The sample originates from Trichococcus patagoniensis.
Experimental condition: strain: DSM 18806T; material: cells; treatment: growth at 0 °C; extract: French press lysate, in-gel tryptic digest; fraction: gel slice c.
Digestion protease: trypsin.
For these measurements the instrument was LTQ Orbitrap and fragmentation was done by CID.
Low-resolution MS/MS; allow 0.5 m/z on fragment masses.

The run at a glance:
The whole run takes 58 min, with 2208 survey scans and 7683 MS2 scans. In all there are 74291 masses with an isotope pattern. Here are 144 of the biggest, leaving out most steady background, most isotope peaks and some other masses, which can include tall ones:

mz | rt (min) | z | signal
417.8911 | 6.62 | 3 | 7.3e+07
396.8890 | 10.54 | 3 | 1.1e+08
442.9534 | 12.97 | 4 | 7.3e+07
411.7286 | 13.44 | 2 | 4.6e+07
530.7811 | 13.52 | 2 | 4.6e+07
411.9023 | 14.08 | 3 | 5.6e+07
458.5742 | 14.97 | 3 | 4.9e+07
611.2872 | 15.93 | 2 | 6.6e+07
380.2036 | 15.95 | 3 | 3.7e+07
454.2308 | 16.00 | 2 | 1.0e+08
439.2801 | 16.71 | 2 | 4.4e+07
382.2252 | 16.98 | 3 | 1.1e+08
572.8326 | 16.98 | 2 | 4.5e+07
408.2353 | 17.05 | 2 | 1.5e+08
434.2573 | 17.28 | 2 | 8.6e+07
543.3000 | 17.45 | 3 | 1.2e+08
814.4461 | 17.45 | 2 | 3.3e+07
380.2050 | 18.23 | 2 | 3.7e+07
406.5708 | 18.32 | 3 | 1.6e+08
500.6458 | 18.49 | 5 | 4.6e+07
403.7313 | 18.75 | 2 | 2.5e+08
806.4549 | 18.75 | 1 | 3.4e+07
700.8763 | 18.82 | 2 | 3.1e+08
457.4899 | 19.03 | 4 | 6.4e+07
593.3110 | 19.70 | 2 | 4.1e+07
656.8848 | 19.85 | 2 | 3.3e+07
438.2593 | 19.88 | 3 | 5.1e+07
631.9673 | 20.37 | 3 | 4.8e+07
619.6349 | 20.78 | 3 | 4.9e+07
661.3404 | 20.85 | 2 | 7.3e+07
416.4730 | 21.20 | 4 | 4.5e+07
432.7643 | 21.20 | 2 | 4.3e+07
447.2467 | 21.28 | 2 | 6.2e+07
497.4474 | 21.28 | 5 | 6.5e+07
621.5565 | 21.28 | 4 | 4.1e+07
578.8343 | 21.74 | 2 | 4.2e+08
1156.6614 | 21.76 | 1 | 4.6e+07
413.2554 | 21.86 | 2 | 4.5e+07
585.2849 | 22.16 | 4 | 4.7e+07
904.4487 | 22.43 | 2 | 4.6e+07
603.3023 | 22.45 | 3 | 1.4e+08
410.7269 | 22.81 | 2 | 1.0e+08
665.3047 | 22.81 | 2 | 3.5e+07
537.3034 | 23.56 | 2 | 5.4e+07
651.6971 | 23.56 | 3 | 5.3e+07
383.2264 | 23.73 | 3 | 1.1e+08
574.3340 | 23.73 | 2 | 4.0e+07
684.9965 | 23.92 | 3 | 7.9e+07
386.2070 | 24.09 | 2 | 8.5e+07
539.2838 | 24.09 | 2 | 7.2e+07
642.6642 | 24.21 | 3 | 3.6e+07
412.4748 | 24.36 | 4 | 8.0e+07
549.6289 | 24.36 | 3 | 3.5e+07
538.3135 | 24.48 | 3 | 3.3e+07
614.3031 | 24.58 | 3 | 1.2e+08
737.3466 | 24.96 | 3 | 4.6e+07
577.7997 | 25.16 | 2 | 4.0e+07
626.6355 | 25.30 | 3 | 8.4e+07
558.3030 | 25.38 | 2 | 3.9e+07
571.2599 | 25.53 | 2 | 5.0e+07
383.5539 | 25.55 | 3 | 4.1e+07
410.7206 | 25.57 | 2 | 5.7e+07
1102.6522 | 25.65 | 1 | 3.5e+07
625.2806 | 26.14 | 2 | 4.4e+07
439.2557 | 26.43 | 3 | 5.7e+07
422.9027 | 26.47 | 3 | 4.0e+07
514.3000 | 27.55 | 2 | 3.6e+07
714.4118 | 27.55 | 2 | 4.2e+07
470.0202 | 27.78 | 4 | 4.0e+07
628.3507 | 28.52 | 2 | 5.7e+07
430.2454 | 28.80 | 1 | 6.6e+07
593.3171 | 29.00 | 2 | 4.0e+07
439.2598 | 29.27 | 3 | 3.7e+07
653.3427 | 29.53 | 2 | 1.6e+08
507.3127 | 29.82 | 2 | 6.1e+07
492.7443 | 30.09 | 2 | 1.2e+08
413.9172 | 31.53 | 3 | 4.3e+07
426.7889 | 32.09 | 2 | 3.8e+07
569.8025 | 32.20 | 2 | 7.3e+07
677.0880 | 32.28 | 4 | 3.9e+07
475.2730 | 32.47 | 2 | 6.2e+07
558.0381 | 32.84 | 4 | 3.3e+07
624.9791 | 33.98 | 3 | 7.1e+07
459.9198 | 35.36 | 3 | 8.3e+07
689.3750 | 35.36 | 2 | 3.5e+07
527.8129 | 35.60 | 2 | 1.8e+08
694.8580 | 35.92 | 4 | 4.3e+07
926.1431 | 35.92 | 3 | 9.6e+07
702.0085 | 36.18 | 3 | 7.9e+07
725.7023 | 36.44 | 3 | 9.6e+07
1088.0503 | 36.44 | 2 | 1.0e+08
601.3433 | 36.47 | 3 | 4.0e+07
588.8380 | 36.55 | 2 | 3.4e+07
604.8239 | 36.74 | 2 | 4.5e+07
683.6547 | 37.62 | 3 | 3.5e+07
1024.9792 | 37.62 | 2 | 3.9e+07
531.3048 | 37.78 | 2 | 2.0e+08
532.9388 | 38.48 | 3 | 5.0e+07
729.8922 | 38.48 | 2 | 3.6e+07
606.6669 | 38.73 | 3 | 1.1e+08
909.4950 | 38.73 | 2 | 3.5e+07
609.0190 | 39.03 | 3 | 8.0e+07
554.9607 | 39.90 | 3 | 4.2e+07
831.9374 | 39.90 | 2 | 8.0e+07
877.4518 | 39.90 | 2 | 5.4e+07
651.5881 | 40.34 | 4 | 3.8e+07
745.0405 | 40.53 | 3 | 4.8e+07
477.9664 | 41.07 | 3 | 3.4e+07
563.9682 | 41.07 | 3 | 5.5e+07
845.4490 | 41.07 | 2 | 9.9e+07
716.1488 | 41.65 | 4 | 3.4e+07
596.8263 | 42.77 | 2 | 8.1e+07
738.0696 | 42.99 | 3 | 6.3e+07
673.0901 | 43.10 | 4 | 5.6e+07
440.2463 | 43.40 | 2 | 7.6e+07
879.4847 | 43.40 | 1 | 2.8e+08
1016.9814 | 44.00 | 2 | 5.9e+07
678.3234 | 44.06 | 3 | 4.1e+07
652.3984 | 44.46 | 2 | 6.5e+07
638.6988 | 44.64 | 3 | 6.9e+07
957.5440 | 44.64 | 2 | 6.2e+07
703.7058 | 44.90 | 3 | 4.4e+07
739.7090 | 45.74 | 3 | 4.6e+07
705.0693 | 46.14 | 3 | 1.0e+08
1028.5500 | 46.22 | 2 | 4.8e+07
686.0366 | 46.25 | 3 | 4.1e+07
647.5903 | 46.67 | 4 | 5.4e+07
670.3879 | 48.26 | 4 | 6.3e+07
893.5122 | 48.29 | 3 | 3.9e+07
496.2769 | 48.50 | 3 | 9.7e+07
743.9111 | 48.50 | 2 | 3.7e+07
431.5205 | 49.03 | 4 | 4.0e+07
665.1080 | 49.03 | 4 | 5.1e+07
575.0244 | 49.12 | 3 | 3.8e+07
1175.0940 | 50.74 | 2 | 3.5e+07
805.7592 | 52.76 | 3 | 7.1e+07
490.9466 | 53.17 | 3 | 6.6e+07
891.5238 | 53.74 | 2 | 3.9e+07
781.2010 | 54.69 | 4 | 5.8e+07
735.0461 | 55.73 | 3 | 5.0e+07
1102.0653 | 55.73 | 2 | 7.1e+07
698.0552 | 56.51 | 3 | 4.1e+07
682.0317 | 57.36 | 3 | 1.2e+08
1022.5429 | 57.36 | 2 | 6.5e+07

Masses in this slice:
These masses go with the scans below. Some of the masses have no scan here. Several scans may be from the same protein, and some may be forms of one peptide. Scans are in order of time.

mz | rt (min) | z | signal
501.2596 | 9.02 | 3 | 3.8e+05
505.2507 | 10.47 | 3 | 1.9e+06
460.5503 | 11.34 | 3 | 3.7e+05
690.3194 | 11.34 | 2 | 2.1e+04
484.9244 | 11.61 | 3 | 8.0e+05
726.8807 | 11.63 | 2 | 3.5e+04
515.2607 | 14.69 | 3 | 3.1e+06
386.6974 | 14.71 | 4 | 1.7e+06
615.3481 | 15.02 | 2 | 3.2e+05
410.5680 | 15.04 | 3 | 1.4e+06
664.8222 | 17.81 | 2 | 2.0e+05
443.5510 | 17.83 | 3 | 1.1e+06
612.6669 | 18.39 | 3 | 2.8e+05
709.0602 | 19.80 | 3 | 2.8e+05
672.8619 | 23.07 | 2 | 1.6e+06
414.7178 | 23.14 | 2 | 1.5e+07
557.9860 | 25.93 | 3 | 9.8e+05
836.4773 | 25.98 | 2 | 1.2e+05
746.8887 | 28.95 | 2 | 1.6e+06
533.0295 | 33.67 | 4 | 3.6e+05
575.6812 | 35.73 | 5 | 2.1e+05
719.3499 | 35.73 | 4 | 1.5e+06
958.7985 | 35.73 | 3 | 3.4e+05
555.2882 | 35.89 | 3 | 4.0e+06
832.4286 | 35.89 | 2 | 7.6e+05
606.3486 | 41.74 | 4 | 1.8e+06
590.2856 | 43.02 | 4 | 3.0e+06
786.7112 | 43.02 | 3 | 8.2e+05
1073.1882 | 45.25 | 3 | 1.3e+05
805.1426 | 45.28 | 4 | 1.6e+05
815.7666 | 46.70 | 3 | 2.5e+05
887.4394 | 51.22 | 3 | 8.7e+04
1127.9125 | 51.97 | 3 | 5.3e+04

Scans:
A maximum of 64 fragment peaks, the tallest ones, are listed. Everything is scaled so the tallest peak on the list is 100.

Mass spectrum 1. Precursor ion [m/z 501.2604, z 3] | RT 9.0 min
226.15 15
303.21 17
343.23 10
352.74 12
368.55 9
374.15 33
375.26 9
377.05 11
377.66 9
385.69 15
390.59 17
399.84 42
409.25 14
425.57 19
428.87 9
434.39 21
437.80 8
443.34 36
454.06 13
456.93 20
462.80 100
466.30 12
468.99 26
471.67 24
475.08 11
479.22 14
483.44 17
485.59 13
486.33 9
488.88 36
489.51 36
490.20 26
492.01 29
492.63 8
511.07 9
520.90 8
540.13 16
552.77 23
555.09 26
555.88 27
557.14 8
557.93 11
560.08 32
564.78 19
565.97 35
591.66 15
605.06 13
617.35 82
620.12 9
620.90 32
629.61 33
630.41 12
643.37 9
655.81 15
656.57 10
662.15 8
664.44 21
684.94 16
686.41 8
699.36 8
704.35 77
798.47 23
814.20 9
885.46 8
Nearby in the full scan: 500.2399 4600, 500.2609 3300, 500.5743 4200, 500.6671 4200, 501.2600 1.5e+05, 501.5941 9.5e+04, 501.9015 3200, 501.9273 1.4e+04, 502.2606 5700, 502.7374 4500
Best hit: DKKPSELSGGEAQR (99%)
Ions assigned: 303.21 is y2, 343.23 is b6^2, 352.74 is y7^2, 374.15 is y3, 375.26 is y3 isotope, 399.84 is b7^2, 409.25 is y8^2, 443.34 is b8^2, 462.80 is b9-18^2 or y13^3, 471.67 is b9^2, 560.08 is y5, 564.78 is b11^2, 565.97 is y11^2, 617.35 is y6, 629.61 is y12^2, 664.44 is b13^2, 704.35 is y7, 798.47 is b7, 885.46 is b8

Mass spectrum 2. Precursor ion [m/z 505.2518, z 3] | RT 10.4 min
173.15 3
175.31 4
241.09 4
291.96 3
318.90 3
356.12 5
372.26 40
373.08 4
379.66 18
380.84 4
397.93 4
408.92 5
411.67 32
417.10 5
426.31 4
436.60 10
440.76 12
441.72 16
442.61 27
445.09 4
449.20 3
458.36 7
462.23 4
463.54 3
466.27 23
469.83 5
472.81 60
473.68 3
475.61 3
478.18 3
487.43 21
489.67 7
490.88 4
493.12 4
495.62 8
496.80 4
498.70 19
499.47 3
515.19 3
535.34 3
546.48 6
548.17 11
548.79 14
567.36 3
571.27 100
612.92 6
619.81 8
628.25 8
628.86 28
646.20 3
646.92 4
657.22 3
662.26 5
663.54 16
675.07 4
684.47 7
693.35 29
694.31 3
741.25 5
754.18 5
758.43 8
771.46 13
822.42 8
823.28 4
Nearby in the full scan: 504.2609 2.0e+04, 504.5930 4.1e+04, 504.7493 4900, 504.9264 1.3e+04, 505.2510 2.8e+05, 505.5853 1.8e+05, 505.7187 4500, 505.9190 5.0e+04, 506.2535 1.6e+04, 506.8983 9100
Best hit: KEDPEGDLGRQNR (99%)
Ions assigned: 372.26 is y6^2, 417.10 is y3, 442.61 is b8^2, 458.36 is y8^2, 571.27 is y10^2, 619.81 is y11-18^2, 628.86 is y11^2, 693.35 is y12^2, 771.46 is b7

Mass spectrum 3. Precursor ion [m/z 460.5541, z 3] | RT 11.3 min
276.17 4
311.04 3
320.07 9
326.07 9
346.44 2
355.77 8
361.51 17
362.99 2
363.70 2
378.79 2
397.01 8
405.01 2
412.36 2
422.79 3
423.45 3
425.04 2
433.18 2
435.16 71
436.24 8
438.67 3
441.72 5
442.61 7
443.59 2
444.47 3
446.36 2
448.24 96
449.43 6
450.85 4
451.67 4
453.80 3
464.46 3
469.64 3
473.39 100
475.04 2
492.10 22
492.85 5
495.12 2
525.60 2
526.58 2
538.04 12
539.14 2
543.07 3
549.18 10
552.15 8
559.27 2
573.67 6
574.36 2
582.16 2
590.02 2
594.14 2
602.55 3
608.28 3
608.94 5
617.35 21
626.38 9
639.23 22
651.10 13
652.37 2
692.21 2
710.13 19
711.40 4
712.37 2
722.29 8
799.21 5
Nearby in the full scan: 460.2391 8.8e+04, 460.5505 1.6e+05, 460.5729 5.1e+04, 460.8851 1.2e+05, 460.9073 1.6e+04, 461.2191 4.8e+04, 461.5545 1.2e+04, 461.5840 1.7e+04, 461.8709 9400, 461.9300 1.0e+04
Best hit: YRDYRNDYSK (98%)
Ions assigned: 320.07 is b2, 397.01 is y3, 435.16 is b3, 436.24 is b3 isotope, 473.39 is y7^2, 492.10 is b7^2, 573.67 is b8^2, 617.35 is b9^2, 626.38 is y5

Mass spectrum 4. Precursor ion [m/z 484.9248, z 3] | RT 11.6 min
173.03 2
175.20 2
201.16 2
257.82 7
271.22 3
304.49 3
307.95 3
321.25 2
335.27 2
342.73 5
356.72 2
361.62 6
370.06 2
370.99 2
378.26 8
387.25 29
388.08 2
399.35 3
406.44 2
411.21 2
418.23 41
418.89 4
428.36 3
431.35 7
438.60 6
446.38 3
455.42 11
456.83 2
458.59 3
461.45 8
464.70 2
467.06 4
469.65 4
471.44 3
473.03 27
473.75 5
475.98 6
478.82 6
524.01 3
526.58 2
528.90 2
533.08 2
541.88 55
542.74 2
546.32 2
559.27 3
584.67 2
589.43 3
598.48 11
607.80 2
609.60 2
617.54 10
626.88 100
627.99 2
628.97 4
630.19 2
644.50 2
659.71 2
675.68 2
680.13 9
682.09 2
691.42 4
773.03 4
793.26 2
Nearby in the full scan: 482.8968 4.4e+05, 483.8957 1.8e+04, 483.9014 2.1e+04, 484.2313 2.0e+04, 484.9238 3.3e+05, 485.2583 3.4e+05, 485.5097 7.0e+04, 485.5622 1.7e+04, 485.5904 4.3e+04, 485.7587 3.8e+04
Best hit: AEGIHGDLTQQKR (99%)
Ions assigned: 257.82 is b3, 370.99 is b4, 378.26 is y6-18^2, 387.25 is y6^2, 418.23 is y11^3, 455.42 is y12-18^3 or y12-17^3, 473.03 is y8^2, 541.88 is y9^2, 559.27 is y4, 598.48 is y10^2, 617.54 is y11-18^2, 626.88 is y11^2, 680.13 is b7, 691.42 is y12^2, 793.26 is b8

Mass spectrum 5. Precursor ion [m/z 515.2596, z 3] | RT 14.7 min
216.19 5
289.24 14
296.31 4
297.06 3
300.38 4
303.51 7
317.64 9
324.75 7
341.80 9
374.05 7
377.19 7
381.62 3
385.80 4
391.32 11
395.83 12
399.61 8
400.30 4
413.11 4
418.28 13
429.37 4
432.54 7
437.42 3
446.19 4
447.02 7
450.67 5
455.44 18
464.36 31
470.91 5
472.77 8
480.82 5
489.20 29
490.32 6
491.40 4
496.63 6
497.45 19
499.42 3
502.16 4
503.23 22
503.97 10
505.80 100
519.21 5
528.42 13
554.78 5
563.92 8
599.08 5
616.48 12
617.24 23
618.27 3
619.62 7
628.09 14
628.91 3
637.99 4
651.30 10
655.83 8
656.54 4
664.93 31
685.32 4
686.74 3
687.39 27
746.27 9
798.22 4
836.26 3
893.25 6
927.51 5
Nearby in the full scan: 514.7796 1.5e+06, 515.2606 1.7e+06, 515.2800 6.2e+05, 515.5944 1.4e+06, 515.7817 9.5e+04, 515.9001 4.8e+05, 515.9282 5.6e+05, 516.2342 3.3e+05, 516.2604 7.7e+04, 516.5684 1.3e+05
Best hit: SKHGLQFEQAENR (99%)
Ions assigned: 216.19 is b2, 289.24 is y2, 317.64 is b6-17^2 or b6-18^2, 418.28 is y3, 464.36 is b8^2, 489.20 is y4, 490.32 is y4 isotope, 528.42 is b9^2, 563.92 is b10^2, 617.24 is y5, 618.27 is y5 isotope, 628.09 is b11^2, 651.30 is b6, 655.83 is y11-18^2, 664.93 is y11^2, 685.32 is b12^2, 746.27 is y6, 927.51 is b8

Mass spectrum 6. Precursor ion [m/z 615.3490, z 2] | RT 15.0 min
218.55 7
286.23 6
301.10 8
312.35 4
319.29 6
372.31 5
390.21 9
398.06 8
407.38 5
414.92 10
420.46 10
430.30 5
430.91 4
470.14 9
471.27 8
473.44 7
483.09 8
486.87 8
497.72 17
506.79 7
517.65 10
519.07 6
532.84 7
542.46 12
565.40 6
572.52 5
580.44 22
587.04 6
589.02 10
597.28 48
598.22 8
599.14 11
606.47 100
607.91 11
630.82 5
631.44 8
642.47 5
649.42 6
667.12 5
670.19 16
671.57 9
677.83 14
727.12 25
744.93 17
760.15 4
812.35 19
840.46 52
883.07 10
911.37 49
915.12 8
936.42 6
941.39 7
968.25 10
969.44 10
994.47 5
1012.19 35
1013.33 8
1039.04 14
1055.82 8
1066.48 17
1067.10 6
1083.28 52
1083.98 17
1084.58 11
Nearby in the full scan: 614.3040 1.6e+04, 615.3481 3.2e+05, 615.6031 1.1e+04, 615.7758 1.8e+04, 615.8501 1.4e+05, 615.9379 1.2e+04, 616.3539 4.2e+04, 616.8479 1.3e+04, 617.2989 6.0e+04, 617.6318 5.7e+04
Best hit: RIAEEAGLATAK (99%)
Ions assigned: 301.10 is y3-18, 390.21 is y4, 470.14 is b4, 599.14 is b5, 606.47 is parent-18^2, 670.19 is b6, 727.12 is b7, 760.15 is y8, 812.35 is a8, 840.46 is b8, 911.37 is b9, 994.47 is b10-18, 1012.19 is b10, 1013.33 is b10 isotope, 1066.48 is b11-17, 1083.28 is b11

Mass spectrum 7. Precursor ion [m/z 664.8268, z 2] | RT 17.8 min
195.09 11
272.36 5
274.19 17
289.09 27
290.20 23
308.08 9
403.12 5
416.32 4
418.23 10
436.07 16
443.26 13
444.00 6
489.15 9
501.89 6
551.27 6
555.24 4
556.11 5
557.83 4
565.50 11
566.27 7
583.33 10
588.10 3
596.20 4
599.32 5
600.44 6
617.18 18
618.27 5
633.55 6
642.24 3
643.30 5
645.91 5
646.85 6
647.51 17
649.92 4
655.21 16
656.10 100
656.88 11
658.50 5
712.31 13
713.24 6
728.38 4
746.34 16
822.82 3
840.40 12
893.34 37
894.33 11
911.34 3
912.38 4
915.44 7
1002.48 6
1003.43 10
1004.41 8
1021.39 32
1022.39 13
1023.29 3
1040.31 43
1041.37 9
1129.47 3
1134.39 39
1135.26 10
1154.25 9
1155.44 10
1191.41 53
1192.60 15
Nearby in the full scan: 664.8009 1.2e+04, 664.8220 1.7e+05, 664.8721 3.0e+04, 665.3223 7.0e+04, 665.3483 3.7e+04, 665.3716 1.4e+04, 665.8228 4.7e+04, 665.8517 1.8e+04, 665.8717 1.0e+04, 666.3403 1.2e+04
Against scan 5, the neutral mass is about 215.12 Da lighter. Recurring here: that scan's y2, y4, y5 and y6. Moved by the same mass: scan 5's b6 to 436.07 (b4 here), b8 to 712.31 (b6 here).
Best hit: HGLQFEQAENR (99%)
Ions assigned: 195.09 is b2, 289.09 is y2, 308.08 is b3, 418.23 is y3 or b4-18, 436.07 is b4, 489.15 is y4, 555.24 is a5, 583.33 is b5, 596.20 is y10^2, 599.32 is y5-18, 617.18 is y5, 618.27 is y5 isotope, 656.10 is parent-18^2, 712.31 is b6, 713.24 is b6 isotope, 728.38 is y6-18, 746.34 is y6, 840.40 is b7, 893.34 is y7, 911.34 is b8, 1003.43 is y8-18, 1021.39 is y8, 1040.31 is b9, 1041.37 is b9 isotope, 1134.39 is y9, 1135.26 is y9 isotope, 1154.25 is b10, 1191.41 is y10, 1192.60 is y10 isotope

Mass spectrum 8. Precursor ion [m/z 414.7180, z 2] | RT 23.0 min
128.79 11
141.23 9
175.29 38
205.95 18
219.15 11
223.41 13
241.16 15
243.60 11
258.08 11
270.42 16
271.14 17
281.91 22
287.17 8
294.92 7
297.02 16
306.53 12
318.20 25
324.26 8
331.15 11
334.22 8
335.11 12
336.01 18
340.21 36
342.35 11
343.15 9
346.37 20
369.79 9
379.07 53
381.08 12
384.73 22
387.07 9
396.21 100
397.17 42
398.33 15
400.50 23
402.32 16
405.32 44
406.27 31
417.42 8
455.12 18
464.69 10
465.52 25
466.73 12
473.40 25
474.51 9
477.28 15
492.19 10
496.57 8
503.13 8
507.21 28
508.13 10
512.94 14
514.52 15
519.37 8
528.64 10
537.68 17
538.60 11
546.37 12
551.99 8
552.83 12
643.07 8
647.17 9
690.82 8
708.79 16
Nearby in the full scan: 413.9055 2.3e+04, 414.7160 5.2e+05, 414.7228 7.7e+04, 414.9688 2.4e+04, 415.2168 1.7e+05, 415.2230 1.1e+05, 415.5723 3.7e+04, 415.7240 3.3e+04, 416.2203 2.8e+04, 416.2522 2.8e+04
Best hit: unknown

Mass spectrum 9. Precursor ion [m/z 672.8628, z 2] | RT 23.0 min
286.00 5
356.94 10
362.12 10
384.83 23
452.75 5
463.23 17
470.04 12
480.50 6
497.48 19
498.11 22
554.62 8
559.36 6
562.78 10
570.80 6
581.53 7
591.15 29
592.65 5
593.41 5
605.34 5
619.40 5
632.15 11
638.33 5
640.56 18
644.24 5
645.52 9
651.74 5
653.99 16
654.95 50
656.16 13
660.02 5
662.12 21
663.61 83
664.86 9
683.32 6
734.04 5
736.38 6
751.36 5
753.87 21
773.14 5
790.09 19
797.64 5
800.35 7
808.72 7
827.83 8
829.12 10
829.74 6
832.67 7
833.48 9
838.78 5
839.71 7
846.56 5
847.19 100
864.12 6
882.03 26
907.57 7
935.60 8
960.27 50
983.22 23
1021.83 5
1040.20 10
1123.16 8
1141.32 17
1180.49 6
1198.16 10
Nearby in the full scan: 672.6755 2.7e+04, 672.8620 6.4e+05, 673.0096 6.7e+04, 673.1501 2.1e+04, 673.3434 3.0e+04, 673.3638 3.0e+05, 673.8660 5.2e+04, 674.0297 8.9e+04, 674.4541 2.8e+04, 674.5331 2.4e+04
Best hit: GLDVIGQAQTGTGK (99%)
Ions assigned: 286.00 is b3, 356.94 is a4, 362.12 is y4, 384.83 is b4, 463.23 is y5, 470.04 is a5, 480.50 is y10^2, 498.11 is b5, 591.15 is y6, 662.12 is y7, 663.61 is parent-18^2, 683.32 is b7, 773.14 is y8-17, 790.09 is y8, 829.12 is y9-18, 847.19 is y9, 864.12 is b9-18, 882.03 is b9, 960.27 is y10, 983.22 is b10, 1040.20 is b11, 1141.32 is b12, 1180.49 is b13-18, 1198.16 is b13

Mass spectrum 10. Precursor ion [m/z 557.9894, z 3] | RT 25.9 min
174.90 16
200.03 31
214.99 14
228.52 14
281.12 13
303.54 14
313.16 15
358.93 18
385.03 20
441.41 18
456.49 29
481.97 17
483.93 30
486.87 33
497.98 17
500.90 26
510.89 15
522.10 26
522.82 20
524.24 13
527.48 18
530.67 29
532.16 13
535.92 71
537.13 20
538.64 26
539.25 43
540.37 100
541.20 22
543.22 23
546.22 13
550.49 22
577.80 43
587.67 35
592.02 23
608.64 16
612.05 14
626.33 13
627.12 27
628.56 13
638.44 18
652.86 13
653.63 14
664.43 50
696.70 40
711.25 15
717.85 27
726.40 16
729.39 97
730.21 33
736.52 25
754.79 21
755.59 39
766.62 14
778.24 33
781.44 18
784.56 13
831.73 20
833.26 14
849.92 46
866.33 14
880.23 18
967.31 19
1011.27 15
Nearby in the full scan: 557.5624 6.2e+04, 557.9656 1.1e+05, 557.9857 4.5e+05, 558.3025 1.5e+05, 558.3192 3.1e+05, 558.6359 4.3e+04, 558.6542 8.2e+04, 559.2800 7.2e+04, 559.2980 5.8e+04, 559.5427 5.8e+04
Best hit: VDKIVGPGNQYVALAK (90%)
Ions assigned: 200.03 is y2-18, 214.99 is b2, 313.16 is y3-18, 456.49 is b4, 486.87 is y14^3, 530.67 is y10^2, 664.43 is y6, 729.39 is y14^2, 766.62 is b8

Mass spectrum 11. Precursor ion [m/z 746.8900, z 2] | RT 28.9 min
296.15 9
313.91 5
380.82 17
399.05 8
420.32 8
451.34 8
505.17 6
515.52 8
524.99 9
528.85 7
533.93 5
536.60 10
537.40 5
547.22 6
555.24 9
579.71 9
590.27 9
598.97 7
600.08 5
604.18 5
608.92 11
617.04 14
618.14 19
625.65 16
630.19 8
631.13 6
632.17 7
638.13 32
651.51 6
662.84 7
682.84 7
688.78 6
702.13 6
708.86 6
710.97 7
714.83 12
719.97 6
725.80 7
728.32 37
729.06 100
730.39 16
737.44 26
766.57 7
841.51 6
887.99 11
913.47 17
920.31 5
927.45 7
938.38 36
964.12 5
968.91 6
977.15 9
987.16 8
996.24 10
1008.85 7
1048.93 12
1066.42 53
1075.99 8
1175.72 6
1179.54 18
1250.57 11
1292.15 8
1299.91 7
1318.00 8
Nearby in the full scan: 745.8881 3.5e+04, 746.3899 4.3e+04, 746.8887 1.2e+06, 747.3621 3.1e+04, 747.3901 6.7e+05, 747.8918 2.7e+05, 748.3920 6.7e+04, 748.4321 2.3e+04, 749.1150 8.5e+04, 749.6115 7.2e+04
Best hit: ELAIQTQEELYR (99%)
Ions assigned: 296.15 is b3-18, 451.34 is y3, 533.93 is y8^2, 555.24 is b5, 590.27 is y9^2, 913.47 is b8, 920.31 is y7-18, 938.38 is y7, 1066.42 is y8, 1179.54 is y9, 1250.57 is y10

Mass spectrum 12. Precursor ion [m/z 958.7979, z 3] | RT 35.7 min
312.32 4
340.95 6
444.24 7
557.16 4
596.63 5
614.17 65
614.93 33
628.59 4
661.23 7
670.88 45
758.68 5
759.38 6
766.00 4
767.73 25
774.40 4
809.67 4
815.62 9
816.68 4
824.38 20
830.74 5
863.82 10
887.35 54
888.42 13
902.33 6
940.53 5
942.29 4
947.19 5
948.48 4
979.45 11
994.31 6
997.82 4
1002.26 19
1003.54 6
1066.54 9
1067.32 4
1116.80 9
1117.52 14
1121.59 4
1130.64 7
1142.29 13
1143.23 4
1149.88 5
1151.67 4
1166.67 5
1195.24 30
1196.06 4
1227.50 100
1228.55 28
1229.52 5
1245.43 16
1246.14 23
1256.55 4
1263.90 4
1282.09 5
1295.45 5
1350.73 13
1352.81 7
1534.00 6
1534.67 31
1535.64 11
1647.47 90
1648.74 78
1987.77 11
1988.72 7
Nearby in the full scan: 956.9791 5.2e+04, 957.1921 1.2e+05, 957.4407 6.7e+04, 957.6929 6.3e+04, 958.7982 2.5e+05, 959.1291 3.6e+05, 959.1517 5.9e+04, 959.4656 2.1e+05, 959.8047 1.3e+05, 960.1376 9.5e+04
Best hit: GLDVTGVTHVYNYDIPQDPESYVHR (99%)
Ions assigned: 444.24 is y7^2, 557.16 is y4-17, 614.17 is y10^2 or a7, 628.59 is b12^2, 661.23 is y5, 670.88 is y11^2, 767.73 is b14^2, 809.67 is y13^2, 815.62 is b15-18^2, 824.38 is b15^2, 830.74 is y21^3, 863.82 is y22^3 or b16-18^2, 887.35 is y7, 888.42 is y7 isotope, 948.48 is y15^2, 979.45 is b10, 994.31 is b18^2, 997.82 is y16^2, 1002.26 is y8, 1066.54 is y17^2, 1116.80 is y18^2, 1130.64 is y9, 1142.29 is b11 or b21-18^2, 1166.67 is y19^2, 1195.24 is y20^2, 1227.50 is y10, 1228.55 is y10 isotope, 1245.43 is y21^2, 1256.55 is b12, 1282.09 is b23^2, 1350.73 is b24^2, 1352.81 is y23^2, 1534.67 is b14, 1535.64 is b14 isotope, 1647.47 is b15, 1987.77 is b18, 1988.72 is b18 isotope

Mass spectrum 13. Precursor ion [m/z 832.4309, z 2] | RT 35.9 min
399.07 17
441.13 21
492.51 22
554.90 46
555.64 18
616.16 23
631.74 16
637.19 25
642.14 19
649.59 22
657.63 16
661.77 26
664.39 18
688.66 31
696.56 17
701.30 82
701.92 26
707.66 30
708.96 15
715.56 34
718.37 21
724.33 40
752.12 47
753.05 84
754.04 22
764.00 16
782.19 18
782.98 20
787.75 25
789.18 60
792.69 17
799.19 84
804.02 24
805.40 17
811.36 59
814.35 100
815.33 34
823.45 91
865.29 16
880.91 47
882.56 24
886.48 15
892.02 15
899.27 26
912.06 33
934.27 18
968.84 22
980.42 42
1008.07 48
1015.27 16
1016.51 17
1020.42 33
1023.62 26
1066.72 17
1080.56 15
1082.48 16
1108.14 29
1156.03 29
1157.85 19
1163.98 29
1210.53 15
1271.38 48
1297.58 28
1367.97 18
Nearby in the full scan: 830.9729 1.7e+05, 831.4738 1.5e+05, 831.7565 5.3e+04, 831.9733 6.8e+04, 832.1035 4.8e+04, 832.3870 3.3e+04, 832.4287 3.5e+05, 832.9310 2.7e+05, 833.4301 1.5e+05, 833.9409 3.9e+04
Best hit: ASHASANLIDQYFVK (98%)
Ions assigned: 752.12 is b8, 753.05 is y13^2, 782.19 is y6-17, 799.19 is y6, 823.45 is parent-18^2, 865.29 is b9, 912.06 is y7, 980.42 is b10, 1210.53 is y10, 1271.38 is b12, 1297.58 is y11

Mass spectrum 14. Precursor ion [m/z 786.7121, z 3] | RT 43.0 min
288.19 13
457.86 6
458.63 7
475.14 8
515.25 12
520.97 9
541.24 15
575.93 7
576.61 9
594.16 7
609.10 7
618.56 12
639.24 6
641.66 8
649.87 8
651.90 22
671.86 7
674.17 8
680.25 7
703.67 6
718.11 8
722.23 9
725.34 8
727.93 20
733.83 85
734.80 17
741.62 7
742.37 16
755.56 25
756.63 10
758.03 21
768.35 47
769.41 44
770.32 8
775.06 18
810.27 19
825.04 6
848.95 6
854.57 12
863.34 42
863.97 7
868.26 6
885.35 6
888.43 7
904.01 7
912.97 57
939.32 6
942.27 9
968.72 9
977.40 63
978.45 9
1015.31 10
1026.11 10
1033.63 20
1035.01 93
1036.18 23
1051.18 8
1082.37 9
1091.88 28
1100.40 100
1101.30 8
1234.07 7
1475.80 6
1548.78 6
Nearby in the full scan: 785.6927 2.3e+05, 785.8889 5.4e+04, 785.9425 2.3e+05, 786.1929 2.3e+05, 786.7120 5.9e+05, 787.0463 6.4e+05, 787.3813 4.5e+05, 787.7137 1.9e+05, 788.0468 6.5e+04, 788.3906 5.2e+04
Best hit: SAMDEVESLVKETETDKYQR (99%)
Ions assigned: 520.97 is y8^2, 594.16 is y4, 609.10 is y15^3, 755.56 is y12^2, 758.03 is y19^3, 775.06 is b14^2, 810.27 is y6, 854.57 is y14-18^2, 863.34 is y14^2, 904.01 is y15-18^2, 912.97 is y15^2, 939.32 is y7, 968.72 is y16-18^2, 977.40 is y16^2, 1026.11 is y17-18^2, 1035.01 is y17^2, 1100.40 is y18^2, 1548.78 is b14

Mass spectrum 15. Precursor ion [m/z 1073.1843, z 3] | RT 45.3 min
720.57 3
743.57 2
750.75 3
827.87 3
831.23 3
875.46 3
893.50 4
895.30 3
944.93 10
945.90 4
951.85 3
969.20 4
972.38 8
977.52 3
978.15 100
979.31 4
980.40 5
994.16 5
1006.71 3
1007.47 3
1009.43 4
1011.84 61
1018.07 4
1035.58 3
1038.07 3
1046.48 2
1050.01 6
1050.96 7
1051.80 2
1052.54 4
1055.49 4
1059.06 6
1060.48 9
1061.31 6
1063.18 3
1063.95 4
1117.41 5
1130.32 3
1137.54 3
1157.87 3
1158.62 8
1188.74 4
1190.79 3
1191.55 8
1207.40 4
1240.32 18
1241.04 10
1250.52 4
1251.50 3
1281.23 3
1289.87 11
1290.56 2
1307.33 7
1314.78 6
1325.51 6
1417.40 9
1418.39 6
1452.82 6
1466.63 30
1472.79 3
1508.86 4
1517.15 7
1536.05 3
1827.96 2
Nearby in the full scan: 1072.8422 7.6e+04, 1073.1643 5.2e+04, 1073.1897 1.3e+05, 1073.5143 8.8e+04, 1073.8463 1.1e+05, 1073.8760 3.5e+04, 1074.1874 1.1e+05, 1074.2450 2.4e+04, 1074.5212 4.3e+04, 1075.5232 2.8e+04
Best hit: AITPGQAVVFYDGMEC(cam)LGGGTIDKAYQAER (90%)
Ions assigned: 978.15 is y27^3 or y18^2, 980.40 is y8, 1011.84 is y28^3, 1063.18 is b21^2, 1240.32 is y22^2, 1289.87 is y23^2, 1466.63 is y27^2

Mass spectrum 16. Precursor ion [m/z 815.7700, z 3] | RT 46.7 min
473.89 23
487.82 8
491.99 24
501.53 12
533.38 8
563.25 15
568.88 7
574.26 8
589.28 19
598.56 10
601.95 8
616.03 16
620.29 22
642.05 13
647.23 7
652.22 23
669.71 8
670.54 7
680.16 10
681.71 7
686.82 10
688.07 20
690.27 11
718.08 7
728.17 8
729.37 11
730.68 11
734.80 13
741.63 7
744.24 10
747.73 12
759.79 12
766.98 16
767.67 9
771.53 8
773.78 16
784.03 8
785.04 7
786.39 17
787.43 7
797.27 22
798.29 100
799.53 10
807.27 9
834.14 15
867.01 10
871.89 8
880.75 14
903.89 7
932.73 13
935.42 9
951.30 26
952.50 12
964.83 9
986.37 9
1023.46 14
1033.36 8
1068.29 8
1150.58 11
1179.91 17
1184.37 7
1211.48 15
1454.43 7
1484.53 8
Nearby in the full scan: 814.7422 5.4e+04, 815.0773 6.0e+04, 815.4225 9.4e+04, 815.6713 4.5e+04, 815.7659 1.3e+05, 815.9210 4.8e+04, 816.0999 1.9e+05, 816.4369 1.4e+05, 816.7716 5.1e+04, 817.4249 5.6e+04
Best hit: not identified

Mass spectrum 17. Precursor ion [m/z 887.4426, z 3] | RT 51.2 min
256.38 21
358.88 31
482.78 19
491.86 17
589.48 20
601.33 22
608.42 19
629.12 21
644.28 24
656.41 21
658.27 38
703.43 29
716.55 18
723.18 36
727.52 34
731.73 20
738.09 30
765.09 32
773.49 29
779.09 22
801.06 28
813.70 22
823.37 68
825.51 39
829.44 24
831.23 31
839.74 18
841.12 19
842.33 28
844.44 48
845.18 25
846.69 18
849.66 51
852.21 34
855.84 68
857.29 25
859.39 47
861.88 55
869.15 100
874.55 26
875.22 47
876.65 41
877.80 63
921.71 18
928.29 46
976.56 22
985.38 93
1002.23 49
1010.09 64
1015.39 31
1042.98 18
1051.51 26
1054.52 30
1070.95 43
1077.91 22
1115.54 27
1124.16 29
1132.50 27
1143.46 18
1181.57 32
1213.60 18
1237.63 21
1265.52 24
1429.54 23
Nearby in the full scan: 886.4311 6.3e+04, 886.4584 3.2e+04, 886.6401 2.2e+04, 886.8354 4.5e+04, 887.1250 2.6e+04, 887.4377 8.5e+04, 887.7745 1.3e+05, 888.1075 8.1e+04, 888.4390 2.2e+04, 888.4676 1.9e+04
Best hit: M(ox)FKPGDEVMTETYGQRGTLVEKK (30%) / MFKPGDEVM(ox)TETYGQRGTLVEKK (5%) / anything else (65%)
The site of the modification is ambiguous.
Ions assigned (best match): 773.49 is b13^2, 985.38 is y17^2, 1042.98 is y18^2, 1051.51 is b9, 1070.95 is y19^2, 1115.54 is y10

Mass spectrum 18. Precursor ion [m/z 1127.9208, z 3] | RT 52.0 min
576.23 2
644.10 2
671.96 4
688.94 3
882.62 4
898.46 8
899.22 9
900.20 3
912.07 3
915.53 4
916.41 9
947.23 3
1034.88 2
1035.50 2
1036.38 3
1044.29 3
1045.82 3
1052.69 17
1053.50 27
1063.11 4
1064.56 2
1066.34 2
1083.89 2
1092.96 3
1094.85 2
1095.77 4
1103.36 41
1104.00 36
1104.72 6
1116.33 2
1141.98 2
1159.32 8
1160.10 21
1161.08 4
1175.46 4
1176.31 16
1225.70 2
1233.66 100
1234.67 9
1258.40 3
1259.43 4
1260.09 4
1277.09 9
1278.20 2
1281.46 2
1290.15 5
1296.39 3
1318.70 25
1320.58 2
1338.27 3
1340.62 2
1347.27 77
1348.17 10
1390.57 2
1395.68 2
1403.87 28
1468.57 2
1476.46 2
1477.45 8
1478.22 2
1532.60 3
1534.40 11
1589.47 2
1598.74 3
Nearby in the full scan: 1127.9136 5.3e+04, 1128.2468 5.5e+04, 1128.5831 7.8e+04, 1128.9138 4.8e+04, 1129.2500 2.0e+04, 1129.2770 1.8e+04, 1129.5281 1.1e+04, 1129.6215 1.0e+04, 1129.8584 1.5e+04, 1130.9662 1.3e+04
Best hit: NAENFIGGIFITPDEGPTIVNFPEQHILNGK (99%)
Ions assigned: 576.23 is b5, 882.62 is y16^2, 916.41 is b9, 947.23 is y17^2, 1053.50 is y19^2, 1103.36 is y20^2, 1160.10 is y21^2, 1176.31 is b11, 1233.66 is y22^2, 1290.15 is y23^2, 1318.70 is y24^2, 1347.27 is y25^2, 1395.68 is y12, 1403.87 is y26^2, 1477.45 is y27^2, 1534.40 is y28^2, 1598.74 is y29^2

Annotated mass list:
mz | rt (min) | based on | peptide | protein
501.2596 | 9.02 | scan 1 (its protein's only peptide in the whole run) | DKKPSELSGGEAQR | ABC-type quaternary amine transporter (A0A2T5I7J2) (rests on one peptide)
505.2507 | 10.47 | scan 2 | KEDPEGDLGRQNR | LytR family transcriptional attenuator (A0A2T5IQE7)
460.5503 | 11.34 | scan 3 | YRDYRNDYSK | Nucleotidyltransferase-like protein (A0A2T5IJF3)
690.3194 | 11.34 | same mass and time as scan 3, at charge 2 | YRDYRNDYSK | Nucleotidyltransferase-like protein (A0A2T5IJF3)
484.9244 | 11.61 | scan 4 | AEGIHGDLTQQKR | cshA
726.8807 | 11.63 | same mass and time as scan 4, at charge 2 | AEGIHGDLTQQKR | cshA
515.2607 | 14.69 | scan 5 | SKHGLQFEQAENR | Ornithine carbamoyltransferase (A0A2T5IIQ2)
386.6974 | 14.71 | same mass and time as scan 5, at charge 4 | SKHGLQFEQAENR | Ornithine carbamoyltransferase (A0A2T5IIQ2)
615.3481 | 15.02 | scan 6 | RIAEEAGLATAK | mnmA
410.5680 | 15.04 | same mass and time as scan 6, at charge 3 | RIAEEAGLATAK | mnmA
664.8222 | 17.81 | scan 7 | HGLQFEQAENR | Ornithine carbamoyltransferase (A0A2T5IIQ2)
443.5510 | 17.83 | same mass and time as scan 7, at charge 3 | HGLQFEQAENR | Ornithine carbamoyltransferase (A0A2T5IIQ2)
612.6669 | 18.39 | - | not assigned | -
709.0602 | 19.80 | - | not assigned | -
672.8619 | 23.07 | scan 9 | GLDVIGQAQTGTGK | cshA
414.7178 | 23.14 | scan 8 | not assigned | -
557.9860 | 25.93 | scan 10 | VDKIVGPGNQYVALAK | hisD
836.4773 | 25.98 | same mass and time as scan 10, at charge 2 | VDKIVGPGNQYVALAK | hisD
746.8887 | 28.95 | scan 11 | ELAIQTQEELYR | cshA
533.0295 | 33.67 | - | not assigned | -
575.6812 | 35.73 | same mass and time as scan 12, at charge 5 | GLDVTGVTHVYNYDIPQDPESYVHR | cshA
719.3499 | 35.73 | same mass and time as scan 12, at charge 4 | GLDVTGVTHVYNYDIPQDPESYVHR | cshA
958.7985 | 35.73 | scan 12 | GLDVTGVTHVYNYDIPQDPESYVHR | cshA
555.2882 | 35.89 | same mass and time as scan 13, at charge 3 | ASHASANLIDQYFVK | cshA
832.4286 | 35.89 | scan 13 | ASHASANLIDQYFVK | cshA
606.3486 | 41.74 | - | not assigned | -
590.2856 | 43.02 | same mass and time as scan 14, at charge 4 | SAMDEVESLVKETETDKYQR | cshA
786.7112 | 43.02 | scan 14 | SAMDEVESLVKETETDKYQR | cshA
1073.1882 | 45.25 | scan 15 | AITPGQAVVFYDGMEC(cam)LGGGTIDKAYQAER | mnmA
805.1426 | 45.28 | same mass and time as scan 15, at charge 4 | AITPGQAVVFYDGMEC(cam)LGGGTIDKAYQAER | mnmA
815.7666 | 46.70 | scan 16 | not assigned | -
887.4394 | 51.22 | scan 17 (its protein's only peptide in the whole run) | M(ox)FKPGDEVMTETYGQRGTLVEKK (only a guess) | mutS2, if the peptide is right (rests on one peptide)
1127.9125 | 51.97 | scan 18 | NAENFIGGIFITPDEGPTIVNFPEQHILNGK | Nucleotidyltransferase-like protein (A0A2T5IJF3)

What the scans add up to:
- Scans 3 and 18: 2 peptides of Nucleotidyltransferase-like protein (C8U37_11127, A0A2T5IJF3). These scans cover residues 170-210 of its 323 residues.
- Scans 4, 9, 11, 12, 13 and 14: 6 peptides of DEAD-box ATP-dependent RNA helicase CshA (cshA, A0A2T5IF61). These scans cover residues 38-51, 80-91, 206-220, 266-278, 302-326 and 380-399 of its 524 residues.
- Scans 5 and 7: 2 peptides of Ornithine carbamoyltransferase (C8U37_11383, A0A2T5IIQ2). These scans cover residues 316-328 of its 348 residues.
- Scans 6 and 15: 2 peptides of tRNA-specific 2-thiouridylase MnmA (mnmA, A0A2T5IR89). These scans cover residues 181-192 and 340-369 of its 374 residues.